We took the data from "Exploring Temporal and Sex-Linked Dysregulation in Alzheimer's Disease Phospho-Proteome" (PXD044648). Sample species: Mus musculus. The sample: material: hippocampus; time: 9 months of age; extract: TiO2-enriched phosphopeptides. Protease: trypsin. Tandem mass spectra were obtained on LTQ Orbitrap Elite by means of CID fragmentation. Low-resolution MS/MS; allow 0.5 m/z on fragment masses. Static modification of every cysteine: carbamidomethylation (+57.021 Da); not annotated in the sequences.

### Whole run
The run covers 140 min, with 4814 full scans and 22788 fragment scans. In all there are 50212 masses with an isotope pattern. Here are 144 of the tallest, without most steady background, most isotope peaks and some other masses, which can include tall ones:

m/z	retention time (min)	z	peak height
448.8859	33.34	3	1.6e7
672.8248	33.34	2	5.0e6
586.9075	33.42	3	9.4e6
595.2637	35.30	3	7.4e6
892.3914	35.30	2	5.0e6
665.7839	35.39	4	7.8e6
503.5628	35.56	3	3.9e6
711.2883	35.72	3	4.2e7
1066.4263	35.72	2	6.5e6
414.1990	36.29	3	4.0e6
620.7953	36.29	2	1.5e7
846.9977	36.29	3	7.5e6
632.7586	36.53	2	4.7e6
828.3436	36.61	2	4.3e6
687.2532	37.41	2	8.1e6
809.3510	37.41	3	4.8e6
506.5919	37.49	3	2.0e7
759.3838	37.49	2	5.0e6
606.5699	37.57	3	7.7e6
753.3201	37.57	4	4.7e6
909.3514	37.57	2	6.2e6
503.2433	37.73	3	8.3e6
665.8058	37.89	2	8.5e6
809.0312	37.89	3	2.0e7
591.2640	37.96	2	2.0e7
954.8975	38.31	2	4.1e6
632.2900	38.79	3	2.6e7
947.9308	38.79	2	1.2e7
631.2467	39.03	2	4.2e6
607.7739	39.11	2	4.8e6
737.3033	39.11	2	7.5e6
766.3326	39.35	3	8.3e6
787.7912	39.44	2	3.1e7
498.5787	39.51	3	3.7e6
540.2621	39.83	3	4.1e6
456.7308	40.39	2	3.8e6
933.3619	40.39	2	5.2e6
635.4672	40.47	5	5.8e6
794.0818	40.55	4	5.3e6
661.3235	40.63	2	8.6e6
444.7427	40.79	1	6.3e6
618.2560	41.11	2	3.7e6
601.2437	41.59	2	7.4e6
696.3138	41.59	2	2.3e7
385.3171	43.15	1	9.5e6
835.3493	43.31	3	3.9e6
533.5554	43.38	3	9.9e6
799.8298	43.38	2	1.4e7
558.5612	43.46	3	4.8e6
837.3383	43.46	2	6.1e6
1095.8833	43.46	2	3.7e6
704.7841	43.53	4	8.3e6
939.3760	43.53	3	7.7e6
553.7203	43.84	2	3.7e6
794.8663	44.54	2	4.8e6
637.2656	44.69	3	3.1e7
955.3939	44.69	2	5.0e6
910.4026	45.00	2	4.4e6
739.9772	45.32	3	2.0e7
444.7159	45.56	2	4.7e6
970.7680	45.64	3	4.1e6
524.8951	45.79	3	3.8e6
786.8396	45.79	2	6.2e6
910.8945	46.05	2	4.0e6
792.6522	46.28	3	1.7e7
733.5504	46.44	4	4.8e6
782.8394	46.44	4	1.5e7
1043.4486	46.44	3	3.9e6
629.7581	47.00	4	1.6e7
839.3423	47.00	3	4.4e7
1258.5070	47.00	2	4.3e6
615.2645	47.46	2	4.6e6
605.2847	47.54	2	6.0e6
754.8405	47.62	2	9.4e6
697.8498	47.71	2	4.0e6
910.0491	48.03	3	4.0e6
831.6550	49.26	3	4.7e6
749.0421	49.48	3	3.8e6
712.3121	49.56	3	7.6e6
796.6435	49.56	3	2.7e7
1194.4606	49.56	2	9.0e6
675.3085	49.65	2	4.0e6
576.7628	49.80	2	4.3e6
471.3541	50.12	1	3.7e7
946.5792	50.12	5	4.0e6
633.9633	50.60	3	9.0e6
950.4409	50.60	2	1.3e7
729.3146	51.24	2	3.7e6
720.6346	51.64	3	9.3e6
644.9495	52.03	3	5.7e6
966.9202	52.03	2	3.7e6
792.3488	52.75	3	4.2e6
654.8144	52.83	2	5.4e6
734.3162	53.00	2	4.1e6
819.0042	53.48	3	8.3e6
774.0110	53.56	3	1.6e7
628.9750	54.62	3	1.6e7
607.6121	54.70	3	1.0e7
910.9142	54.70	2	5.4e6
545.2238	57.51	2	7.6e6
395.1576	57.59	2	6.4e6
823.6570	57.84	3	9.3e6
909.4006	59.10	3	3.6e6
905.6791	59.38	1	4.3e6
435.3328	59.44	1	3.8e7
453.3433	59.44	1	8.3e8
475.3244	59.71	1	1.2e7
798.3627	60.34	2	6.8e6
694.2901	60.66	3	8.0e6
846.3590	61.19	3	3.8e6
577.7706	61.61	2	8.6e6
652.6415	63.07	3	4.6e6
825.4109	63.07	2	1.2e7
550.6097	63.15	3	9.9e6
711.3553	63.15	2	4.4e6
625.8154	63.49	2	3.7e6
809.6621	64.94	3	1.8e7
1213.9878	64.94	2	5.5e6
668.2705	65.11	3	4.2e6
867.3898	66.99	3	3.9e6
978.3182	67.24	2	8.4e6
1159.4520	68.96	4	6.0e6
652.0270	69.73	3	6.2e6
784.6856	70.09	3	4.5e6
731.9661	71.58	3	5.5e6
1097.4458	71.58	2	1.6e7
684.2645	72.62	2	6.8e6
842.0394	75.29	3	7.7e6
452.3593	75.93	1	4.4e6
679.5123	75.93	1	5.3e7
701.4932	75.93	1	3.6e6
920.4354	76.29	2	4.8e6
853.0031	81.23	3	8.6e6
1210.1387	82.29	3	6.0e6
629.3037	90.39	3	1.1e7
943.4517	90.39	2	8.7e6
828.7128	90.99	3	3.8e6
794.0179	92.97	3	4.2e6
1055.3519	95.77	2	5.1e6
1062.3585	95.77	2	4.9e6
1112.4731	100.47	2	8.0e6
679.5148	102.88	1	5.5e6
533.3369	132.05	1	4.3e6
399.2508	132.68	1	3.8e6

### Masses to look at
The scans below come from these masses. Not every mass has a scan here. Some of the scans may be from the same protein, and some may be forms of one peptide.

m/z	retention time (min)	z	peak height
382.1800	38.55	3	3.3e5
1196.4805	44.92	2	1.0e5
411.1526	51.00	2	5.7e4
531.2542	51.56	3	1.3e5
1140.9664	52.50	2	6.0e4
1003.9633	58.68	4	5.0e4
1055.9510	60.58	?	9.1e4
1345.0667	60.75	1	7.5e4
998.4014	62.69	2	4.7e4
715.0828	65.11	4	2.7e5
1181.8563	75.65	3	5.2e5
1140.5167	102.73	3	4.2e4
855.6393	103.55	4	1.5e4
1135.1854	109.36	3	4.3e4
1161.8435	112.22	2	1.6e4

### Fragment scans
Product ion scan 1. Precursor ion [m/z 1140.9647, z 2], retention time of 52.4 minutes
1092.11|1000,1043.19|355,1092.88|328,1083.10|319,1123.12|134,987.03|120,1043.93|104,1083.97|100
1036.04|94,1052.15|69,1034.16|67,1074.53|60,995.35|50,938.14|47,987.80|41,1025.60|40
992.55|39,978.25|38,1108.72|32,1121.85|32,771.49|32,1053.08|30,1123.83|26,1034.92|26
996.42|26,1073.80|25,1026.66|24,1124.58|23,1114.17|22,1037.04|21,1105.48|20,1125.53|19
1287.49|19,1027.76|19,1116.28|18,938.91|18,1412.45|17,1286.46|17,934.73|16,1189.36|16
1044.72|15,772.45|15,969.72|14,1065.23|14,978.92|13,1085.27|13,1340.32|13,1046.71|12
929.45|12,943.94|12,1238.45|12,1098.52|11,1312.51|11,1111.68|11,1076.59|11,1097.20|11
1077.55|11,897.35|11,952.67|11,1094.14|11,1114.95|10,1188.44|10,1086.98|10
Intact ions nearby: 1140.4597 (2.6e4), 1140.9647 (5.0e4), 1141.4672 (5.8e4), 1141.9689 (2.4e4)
Candidate sequences: {"LPSS[+79.9663]SSEMGSQDGS[+79.9663]PLRETR": "30%", "LPS[+79.9663]SSSEMGSQDGS[+79.9663]PLRETR": "20%", "LPSSS[+79.9663]SEMGSQDGS[+79.9663]PLRETR": "20%", "LPSSSS[+79.9663]EMGSQDGS[+79.9663]PLRETR": "20%"}
The site of the modification is ambiguous.
Annotation, taking the likeliest candidate: y6 (771.49) | y8 (995.35) | y17++ (992.55) | y18++ (1036.04) | b10 (1043.19) | y8-NH3 (978.25) | y18-H3PO4++ (987.03) | prec-H3PO4++ (1092.11) | y6 M+1 (772.45) | y8 M+1 (996.42)

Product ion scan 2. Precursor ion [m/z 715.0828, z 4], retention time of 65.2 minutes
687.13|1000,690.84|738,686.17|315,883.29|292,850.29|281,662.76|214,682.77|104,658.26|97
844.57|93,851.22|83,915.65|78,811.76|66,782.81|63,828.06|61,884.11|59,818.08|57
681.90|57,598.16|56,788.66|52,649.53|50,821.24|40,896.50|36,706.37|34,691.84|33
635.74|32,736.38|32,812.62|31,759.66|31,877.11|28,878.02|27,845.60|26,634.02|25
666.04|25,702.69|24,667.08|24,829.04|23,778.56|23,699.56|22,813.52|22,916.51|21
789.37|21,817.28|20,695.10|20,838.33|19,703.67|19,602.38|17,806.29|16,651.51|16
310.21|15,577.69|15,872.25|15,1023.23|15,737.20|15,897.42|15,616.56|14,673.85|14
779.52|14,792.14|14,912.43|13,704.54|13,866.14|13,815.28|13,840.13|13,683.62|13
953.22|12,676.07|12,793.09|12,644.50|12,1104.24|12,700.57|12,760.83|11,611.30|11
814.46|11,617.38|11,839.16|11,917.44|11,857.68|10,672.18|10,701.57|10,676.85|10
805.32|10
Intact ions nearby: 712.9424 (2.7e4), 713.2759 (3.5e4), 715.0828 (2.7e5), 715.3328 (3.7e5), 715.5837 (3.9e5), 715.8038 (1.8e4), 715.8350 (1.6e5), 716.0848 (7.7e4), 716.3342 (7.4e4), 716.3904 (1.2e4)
Candidate sequences: {"LPVS[+79.9663]SSTSNLHVDREQDVITCYEK": "40%", "LPVSS[+79.9663]STSNLHVDREQDVITCYEK": "25%", "LPVSSS[+79.9663]TSNLHVDREQDVITCYEK": "20%", "LPVSSSTS[+79.9663]NLHVDREQDVITCYEK": "10%"}
The site of the modification is ambiguous.
Annotation, taking the likeliest candidate: y13++ (828.06) | y14++ (896.50) | y21+++ (850.29) | y22+++ (883.29) | b18+++ (682.77) | prec-H3PO4++++ (690.84)

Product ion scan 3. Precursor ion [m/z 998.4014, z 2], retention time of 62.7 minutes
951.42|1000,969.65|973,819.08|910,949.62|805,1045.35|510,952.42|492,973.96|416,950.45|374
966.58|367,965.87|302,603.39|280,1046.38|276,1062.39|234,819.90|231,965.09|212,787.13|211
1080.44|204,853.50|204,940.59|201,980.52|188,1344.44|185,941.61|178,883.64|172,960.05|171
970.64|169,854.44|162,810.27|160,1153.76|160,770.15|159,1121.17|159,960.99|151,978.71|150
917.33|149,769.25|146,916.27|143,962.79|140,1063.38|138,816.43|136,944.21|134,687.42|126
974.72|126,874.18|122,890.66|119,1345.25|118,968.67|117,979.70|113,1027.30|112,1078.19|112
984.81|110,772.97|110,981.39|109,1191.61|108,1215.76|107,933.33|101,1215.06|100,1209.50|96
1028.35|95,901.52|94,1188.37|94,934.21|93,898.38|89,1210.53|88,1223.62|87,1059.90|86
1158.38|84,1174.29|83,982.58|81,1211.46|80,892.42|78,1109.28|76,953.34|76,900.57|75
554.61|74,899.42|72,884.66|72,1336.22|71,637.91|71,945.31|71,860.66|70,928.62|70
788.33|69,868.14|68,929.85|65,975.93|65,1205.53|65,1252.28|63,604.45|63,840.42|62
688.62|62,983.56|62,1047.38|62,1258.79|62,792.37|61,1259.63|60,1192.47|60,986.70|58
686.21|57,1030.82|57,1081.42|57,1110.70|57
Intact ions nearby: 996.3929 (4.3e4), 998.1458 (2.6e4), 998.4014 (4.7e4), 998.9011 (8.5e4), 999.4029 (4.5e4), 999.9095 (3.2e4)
Candidate sequences: {"DDEPSGWEEPS[+79.9663]PQSISR": "95%"}
Annotation: y6 (687.42) | y8 (951.42) | y9 (1080.44) | y10 (1209.50) | y14++ (819.08) | b7 (787.13) | b8 (916.27) | b9 (1045.35) | y8-H3PO4 (853.50) | b7-H2O (769.25) | b8-H2O (898.38) | b9-H2O (1027.30) | prec-H3PO4++ (949.62) | y6 M+1 (688.62) | y8 M+1 (952.42) | b9 M+1 (1046.38) | y9 M+1 (1081.42) | y10 M+1 (1210.53)

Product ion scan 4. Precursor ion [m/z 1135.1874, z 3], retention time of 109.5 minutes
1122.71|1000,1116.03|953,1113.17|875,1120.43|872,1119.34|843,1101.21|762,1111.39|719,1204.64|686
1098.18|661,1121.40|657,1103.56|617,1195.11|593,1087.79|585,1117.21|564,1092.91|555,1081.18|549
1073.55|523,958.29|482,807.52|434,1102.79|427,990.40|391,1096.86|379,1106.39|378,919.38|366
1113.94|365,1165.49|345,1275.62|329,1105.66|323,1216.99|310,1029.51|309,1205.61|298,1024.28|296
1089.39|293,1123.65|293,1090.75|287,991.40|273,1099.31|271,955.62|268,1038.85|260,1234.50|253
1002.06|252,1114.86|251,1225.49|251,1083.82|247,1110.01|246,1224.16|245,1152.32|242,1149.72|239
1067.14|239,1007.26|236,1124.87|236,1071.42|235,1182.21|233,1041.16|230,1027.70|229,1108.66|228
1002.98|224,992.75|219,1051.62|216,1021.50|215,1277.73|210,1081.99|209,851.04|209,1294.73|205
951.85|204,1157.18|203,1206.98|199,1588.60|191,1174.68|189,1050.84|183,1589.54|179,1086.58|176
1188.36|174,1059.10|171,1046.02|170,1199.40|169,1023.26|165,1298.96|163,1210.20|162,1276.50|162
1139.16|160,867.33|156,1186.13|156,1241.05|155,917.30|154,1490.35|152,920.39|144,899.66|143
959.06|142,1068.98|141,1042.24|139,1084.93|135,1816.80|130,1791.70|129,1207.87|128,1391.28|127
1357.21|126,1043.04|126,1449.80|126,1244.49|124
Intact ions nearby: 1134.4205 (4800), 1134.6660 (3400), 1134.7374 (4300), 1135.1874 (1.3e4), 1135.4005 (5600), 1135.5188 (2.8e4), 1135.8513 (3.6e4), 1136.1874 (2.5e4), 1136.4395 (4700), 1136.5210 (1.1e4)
Candidate sequences: {"HLS[+79.9663]NVSS[+79.9663]TGSIDMVDSPQLATLADEVSASLAK": "10%", "HLSNVS[+79.9663]S[+79.9663]TGSIDMVDSPQLATLADEVSASLAK": "10%", "HLS[+79.9663]NVS[+79.9663]STGSIDMVDSPQLATLADEVSASLAK": "10%", "HLS[+79.9663]NVSSTGS[+79.9663]IDMVDSPQLATLADEVSASLAK": "5%"}
The site of the modification is ambiguous.
Annotation, taking the likeliest candidate: y9 (919.38) | y10 (990.40) | y11 (1103.56) | y12 (1204.64) | y13 (1275.62) | y16++ (807.52) | y17++ (851.04) | y19++ (958.29) | y21++ (1081.18) | b14 (1588.60) | b11-H2O (1225.49) | b20-H3PO4++ (1051.62) | prec-H3PO4+++ (1102.79) | y9 M+1 (920.39) | y10 M+1 (991.40) | y12 M+1 (1205.61) | y13 M+1 (1276.50) | b14 M+1 (1589.54)

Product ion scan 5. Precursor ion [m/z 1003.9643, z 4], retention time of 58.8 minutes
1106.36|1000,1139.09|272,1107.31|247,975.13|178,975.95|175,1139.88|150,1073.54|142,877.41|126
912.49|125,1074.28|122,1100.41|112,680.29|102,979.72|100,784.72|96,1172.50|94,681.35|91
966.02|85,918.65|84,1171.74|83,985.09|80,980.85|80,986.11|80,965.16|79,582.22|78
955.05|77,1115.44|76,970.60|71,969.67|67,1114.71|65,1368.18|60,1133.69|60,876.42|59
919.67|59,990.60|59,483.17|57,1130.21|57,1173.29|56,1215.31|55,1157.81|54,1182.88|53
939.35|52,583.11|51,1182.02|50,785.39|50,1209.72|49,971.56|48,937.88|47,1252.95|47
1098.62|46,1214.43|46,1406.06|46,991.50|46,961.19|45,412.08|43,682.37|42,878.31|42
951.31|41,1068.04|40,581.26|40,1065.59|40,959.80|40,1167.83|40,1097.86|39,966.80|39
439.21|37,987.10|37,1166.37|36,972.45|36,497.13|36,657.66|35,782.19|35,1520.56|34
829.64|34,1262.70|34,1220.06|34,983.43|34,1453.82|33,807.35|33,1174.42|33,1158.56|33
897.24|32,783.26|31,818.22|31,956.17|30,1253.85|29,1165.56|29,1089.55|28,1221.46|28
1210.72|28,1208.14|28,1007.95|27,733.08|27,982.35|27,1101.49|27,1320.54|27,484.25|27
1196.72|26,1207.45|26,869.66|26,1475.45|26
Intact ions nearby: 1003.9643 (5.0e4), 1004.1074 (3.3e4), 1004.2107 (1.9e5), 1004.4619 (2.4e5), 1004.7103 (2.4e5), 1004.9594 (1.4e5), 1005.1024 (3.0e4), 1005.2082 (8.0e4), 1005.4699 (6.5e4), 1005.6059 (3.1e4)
Candidate sequences: {"QENGAVVPLQAGDGEEGPAPQPHS[+79.9663]PPSTKT[+79.9663]PPANGAPPR": "55%", "QENGAVVPLQAGDGEEGPAPQPHS[+79.9663]PPS[+79.9663]TKTPPANGAPPR": "25%", "QENGAVVPLQAGDGEEGPAPQPHS[+79.9663]PPST[+79.9663]KTPPANGAPPR": "10%"}
The site of the modification is ambiguous.
Annotation, taking the likeliest candidate: y5 (497.13) | y9 (876.42) | y15++ (784.72) | y18++ (985.09) | y26+++ (912.49) | y33+++ (1139.09) | b7-H2O (680.29) | prec-H3PO4++++ (979.72)

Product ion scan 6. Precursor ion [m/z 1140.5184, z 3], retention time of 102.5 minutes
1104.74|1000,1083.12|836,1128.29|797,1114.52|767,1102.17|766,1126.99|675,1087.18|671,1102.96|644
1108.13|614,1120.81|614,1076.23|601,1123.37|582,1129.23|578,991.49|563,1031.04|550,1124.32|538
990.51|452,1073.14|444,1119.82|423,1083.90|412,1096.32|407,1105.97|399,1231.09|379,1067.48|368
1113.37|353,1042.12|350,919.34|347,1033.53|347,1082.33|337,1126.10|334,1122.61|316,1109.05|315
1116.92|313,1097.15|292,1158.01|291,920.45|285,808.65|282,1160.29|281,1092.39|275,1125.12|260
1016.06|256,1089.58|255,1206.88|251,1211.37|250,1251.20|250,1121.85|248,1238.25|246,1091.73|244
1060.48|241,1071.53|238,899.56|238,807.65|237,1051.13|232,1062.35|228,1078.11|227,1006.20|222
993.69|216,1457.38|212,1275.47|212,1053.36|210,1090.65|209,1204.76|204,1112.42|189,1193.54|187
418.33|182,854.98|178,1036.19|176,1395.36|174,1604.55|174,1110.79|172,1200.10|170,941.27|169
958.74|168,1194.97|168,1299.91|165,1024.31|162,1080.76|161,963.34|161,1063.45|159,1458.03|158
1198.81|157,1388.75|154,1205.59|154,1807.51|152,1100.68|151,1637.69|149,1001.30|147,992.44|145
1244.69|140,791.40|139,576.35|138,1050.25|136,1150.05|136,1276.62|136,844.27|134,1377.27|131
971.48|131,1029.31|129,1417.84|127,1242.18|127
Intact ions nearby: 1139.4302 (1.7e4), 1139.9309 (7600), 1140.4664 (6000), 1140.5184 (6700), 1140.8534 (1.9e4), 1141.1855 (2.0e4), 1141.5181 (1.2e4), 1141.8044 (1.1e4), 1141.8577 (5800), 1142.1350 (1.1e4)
Candidate sequences: {"HLS[+79.9663]NVSSTGSIDM[+15.9949]VDS[+79.9663]PQLATLADEVSASLAK": "30%", "HLSNVS[+79.9663]STGSIDM[+15.9949]VDS[+79.9663]PQLATLADEVSASLAK": "25%", "HLSNVSS[+79.9663]TGSIDM[+15.9949]VDS[+79.9663]PQLATLADEVSASLAK": "25%", "HLSNVSSTGS[+79.9663]IDM[+15.9949]VDS[+79.9663]PQLATLADEVSASLAK": "10%"}
The site of the modification is ambiguous.
Annotation, taking the likeliest candidate: y4 (418.33) | y6 (576.35) | y9 (919.34) | y10 (990.51) | y12 (1204.76) | y14 (1388.75) | y16++ (807.65) | y20++ (1071.53) | y27++ (1395.36) | b9 (963.34) | b10 (1050.25) | b19++ (1073.14) | b23++ (1251.20) | b31++ (1637.69) | y18-H3PO4++ (899.56) | b16-H3PO4++ (854.98) | b21-H2O++ (1150.05) | b23-H2O++ (1242.18) | prec-H3PO4+++ (1108.13) | y12 M+1 (1205.59)

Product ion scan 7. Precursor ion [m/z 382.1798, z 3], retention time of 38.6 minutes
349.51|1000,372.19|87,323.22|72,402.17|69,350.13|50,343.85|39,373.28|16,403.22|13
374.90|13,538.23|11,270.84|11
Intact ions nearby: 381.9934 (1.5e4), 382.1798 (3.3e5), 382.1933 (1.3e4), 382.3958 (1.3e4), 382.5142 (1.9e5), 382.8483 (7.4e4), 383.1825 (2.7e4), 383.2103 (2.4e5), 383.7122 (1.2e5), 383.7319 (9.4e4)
Candidate sequences: {"RSGS[+79.9663]FQGAVR": "40%", "RS[+79.9663]GSFQGAVR": "20%"}
The site of the modification is ambiguous.
Annotation, taking the likeliest candidate: b6++ (372.19) | b6-H3PO4++ (323.22) | prec-H3PO4+++ (349.51)

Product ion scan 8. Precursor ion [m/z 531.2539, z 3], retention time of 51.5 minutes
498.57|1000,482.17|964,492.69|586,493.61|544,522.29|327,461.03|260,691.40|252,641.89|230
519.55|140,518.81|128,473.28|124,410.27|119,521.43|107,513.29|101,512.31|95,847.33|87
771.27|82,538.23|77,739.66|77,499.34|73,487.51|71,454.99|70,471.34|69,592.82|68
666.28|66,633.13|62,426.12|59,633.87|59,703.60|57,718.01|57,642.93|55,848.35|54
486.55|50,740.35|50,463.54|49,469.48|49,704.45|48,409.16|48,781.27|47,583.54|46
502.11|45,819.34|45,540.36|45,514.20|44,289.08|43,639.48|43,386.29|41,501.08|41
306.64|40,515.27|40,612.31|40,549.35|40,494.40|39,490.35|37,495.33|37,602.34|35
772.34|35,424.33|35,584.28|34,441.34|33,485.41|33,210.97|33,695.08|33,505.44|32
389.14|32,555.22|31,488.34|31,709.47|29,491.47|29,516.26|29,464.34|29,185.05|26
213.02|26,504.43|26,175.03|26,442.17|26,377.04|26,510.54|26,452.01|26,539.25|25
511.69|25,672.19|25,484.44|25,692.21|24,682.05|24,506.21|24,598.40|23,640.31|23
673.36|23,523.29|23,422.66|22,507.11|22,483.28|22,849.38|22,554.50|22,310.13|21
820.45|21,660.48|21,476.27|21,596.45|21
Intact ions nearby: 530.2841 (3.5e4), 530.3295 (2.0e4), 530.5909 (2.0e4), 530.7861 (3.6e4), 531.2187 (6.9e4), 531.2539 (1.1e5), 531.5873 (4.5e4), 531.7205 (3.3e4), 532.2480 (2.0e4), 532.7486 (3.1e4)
Candidate sequences: {"LPVSSSTS[+79.9663]NLHVDR": "40%", "LPVSSS[+79.9663]TSNLHVDR": "40%", "LPVSS[+79.9663]STSNLHVDR": "10%"}
The site of the modification is ambiguous.
Annotation, taking the likeliest candidate: y1 (175.03) | y3 (389.14) | y11++ (641.89) | y12++ (691.40) | b3 (310.13) | prec-H3PO4+++ (498.57)

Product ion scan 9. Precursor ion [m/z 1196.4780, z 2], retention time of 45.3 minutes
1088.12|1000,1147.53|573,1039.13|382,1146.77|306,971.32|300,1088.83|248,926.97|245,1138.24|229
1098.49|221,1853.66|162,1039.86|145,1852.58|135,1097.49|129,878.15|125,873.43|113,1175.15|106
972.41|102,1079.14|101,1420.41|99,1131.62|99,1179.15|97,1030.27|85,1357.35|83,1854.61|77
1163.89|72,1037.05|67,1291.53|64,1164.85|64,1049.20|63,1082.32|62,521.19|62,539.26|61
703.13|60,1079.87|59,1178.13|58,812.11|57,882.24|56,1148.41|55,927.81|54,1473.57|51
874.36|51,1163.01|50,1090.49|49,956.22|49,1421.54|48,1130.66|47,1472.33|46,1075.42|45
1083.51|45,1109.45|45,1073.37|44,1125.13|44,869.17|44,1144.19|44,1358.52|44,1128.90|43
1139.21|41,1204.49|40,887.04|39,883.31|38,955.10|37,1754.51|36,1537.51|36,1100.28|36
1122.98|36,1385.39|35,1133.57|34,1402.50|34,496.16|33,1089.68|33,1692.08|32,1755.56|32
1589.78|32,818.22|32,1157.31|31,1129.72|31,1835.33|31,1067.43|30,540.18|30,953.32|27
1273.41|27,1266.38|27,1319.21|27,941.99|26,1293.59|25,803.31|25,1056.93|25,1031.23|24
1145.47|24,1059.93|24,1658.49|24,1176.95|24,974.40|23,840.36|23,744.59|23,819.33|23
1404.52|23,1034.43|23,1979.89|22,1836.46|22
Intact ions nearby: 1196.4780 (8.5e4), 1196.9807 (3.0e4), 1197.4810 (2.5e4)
Candidate sequences: {"ESPPQPPADDGAEEPGS[+79.9663]ETSDAK selected as M+1": "50%", "ESPPQPPADDGAEEPGSETS[+79.9663]DAK selected as M+1": "30%", "ESPPQPPADDGAEEPGSET[+79.9663]SDAK selected as M+1": "15%"}
The site of the modification is ambiguous.
Annotation, taking the likeliest candidate: y9 (971.32) | y10 (1100.28) | y13 (1357.35) | y14 (1472.33) | y16 (1658.49) | y18 (1852.58) | y18++ (926.97) | y20++ (1039.86) | y21++ (1088.12) | y22++ (1131.62) | b5 (539.26) | b10 (1034.43) | b13 (1291.53) | b14 (1420.41) | y9-H3PO4 (873.43) | y9-H2O (953.32) | y18-H3PO4 (1754.51) | y20-H3PO4 (1979.89) | y20-H2O++ (1030.27) | b11-H2O (1073.37) | b12-NH3 (1145.47) | b13-H2O (1273.41) | b14-H2O (1402.50) | y17++ or y18-H3PO4++ (878.15) | prec-H3PO4++ (1146.77) | y9 M+1 (972.41) | y13 M+1 (1358.52) | b14 M+1 (1421.54) | y18 M+1 (1853.66)

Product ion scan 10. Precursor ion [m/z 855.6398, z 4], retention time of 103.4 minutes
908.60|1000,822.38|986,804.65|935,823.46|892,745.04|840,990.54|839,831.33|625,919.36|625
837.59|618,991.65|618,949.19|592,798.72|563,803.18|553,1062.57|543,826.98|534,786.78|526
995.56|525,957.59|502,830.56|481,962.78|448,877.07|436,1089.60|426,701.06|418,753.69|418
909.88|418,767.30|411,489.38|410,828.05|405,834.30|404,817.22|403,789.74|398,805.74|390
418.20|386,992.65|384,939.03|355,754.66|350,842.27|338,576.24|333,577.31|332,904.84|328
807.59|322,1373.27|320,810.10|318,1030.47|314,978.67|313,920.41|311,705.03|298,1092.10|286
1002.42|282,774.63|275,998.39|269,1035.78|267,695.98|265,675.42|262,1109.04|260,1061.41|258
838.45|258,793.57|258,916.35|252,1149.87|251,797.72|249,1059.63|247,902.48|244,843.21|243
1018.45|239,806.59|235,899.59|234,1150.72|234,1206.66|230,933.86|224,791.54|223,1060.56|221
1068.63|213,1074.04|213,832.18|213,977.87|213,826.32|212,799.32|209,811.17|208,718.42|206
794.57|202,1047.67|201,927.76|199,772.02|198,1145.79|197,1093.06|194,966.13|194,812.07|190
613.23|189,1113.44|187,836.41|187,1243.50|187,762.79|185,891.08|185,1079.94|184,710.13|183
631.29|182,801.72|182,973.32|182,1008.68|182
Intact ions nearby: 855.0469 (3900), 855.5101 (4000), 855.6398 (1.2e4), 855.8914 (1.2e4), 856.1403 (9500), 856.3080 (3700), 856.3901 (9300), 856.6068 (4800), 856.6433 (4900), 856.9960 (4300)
Candidate sequences: {"HLS[+79.9663]NVSSTGSIDM[+15.9949]VDS[+79.9663]PQLATLADEVSASLAK": "25%", "HLSNVSSTGS[+79.9663]IDM[+15.9949]VDS[+79.9663]PQLATLADEVSASLAK": "15%", "HLSNVS[+79.9663]STGSIDM[+15.9949]VDS[+79.9663]PQLATLADEVSASLAK": "5%", "HLS[+79.9663]NVSS[+79.9663]TGSIDM[+15.9949]VDSPQLATLADEVSASLAK": "5%"}
The site of the modification is ambiguous.
Annotation, taking the likeliest candidate: y5 (489.38) | y6 (576.24) | y7 (675.42) | y8 (804.65) | y9 (919.36) | y10 (990.54) | y16++ (807.59) | y17++ (891.08) | y19++ (998.39) | b5 (631.29) | b6 (718.42) | b25++ (1373.27) | y9-NH3 (902.48) | y18-H3PO4++ (899.59) | b5-H2O (613.23) | b20-H3PO4++ (1059.63) | b22-H2O++ (1206.66) | y4 or b3 (418.20) | prec-H3PO4++++ (831.33) | y8 M+1 (805.74) | y9 M+1 (920.41) | y10 M+1 (991.65)

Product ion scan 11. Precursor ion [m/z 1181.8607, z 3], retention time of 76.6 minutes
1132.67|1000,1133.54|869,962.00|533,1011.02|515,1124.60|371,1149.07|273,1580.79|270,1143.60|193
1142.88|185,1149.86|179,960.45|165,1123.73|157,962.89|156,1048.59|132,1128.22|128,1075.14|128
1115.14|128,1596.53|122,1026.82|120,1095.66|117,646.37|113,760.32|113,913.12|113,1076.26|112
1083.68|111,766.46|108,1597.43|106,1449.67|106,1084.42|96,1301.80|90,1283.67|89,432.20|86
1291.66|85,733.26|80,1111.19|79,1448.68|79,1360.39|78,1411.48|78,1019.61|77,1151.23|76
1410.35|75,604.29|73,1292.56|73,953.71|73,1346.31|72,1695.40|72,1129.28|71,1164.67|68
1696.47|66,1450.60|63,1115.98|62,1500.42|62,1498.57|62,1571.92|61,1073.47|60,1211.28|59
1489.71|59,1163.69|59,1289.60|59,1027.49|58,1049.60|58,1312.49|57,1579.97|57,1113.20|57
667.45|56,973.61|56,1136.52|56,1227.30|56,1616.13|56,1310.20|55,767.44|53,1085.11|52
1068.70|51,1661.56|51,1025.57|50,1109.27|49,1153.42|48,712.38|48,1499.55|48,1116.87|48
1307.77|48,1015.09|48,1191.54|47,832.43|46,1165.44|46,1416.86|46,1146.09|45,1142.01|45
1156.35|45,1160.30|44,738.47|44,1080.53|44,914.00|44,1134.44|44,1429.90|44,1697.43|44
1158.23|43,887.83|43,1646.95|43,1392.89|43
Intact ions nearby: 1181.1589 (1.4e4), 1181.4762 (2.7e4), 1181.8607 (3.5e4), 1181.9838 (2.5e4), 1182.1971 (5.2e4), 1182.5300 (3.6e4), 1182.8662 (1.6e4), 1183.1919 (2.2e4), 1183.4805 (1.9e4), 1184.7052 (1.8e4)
Candidate sequences: {"AELAPETTET[+79.9663]PVET[+79.9663]PETVQATDLSLNPEEGSK": "45%", "AELAPETT[+79.9663]ETPVET[+79.9663]PETVQATDLSLNPEEGSK": "30%", "AELAPET[+79.9663]TETPVET[+79.9663]PETVQATDLSLNPEEGSK": "5%"}
The site of the modification is ambiguous.
Annotation, taking the likeliest candidate: y6 (646.37) | y7 (760.32) | y9 (960.45) | y10 (1073.47) | y12 (1289.60) | y19++ (1048.59) | y20++ (1113.20) | y22++ (1211.28) | y23++ (1301.80) | y25++ (1416.86) | b7 (712.38) | b13 (1448.68) | b20++ (1128.22) | b10-H3PO4 (1025.57) | b14-H3PO4++ (766.46) | b19-H2O++ (1083.68) | b23-H2O++ (1283.67) | a12 (1291.66) | b26++ or b27-H3PO4++ (1449.67)

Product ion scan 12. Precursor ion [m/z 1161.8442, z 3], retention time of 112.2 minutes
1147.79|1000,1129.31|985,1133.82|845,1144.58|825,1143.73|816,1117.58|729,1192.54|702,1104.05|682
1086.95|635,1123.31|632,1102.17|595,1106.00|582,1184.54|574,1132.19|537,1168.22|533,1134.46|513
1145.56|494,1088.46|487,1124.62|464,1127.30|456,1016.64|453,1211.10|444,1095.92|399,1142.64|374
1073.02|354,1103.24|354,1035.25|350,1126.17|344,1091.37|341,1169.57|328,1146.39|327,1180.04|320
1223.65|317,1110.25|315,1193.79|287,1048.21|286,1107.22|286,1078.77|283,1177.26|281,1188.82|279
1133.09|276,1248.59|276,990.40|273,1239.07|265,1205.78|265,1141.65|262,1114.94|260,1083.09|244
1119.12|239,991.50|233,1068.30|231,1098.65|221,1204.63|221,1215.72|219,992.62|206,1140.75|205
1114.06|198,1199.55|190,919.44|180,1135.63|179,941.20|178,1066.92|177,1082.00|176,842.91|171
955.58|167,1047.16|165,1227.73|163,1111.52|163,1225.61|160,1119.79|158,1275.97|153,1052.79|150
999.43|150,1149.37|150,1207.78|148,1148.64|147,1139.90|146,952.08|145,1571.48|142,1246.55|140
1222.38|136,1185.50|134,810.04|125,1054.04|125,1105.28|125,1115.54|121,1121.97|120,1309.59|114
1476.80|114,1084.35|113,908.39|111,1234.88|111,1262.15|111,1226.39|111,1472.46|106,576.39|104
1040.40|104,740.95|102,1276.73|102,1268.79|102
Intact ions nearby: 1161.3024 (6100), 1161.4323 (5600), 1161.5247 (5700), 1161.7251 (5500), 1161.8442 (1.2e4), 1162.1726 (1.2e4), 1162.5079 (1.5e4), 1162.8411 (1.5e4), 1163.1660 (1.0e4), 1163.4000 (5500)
Candidate sequences: {"HLS[+79.9663]NVSS[+79.9663]TGSIDMVDS[+79.9663]PQLATLADEVSASLAK": "10%", "HLS[+79.9663]NVS[+79.9663]STGSIDMVDS[+79.9663]PQLATLADEVSASLAK": "10%", "HLSNVS[+79.9663]S[+79.9663]TGSIDMVDS[+79.9663]PQLATLADEVSASLAK": "10%", "HLS[+79.9663]NVSSTGS[+79.9663]IDMVDS[+79.9663]PQLATLADEVSASLAK": "10%"}
The site of the modification is ambiguous.
Annotation, taking the likeliest candidate: y6 (576.39) | y9 (919.44) | y10 (990.40) | y12 (1204.63) | y28++ (1476.80) | b20++ (1140.75) | b18-H3PO4++ (999.43) | b20-H3PO4++ (1091.37) | prec-H3PO4+++ (1129.31)

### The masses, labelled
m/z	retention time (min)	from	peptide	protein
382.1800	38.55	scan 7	RSGS[+79.9663]FQGAVR (only a guess)	Atp2b3, if the peptide is right
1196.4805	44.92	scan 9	ESPPQPPADDGAEEPGS[+79.9663]ETSDAK selected as M+1 (site uncertain)	Mapt
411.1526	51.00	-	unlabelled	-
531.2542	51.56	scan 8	LPVSSSTS[+79.9663]NLHVDR (site uncertain)	Ttc7b
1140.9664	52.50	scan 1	LPSS[+79.9663]SSEMGSQDGS[+79.9663]PLRETR (site uncertain)	Ggt7
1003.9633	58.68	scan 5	QENGAVVPLQAGDGEEGPAPQPHS[+79.9663]PPSTKT[+79.9663]PPANGAPPR (site uncertain)	Prrt2
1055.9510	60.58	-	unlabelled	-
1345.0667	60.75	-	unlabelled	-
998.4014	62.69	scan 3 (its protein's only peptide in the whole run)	DDEPSGWEEPS[+79.9663]PQSISR	Tnrc6b (rests on one peptide)
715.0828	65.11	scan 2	LPVS[+79.9663]SSTSNLHVDREQDVITCYEK (site uncertain)	Ttc7b
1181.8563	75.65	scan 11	AELAPETTET[+79.9663]PVET[+79.9663]PETVQATDLSLNPEEGSK (only a guess)	Prrt2, if the peptide is right
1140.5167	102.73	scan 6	HLS[+79.9663]NVSSTGSIDM[+15.9949]VDS[+79.9663]PQLATLADEVSASLAK (site uncertain)	Mapt
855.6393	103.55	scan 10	HLS[+79.9663]NVSSTGSIDM[+15.9949]VDS[+79.9663]PQLATLADEVSASLAK (only a guess)	Mapt, if the peptide is right
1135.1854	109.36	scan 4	HLS[+79.9663]NVSS[+79.9663]TGSIDMVDSPQLATLADEVSASLAK (only a guess)	Mapt, if the peptide is right
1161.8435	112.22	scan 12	HLS[+79.9663]NVSS[+79.9663]TGSIDMVDS[+79.9663]PQLATLADEVSASLAK (only a guess)	Mapt, if the peptide is right

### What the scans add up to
- Scans 2 and 8: 2 peptides of Tetratricopeptide repeat protein 7B (Ttc7b, E9Q6P5). These scans cover residues 155-178 of its 843 residues.
- Scans 6 and 9: 2 peptides of Microtubule-associated protein tau (Mapt, P10637). These scans cover residues 34-56 and 699-730 of its 733 residues. Scans 4, 10 and 12 may belong here too.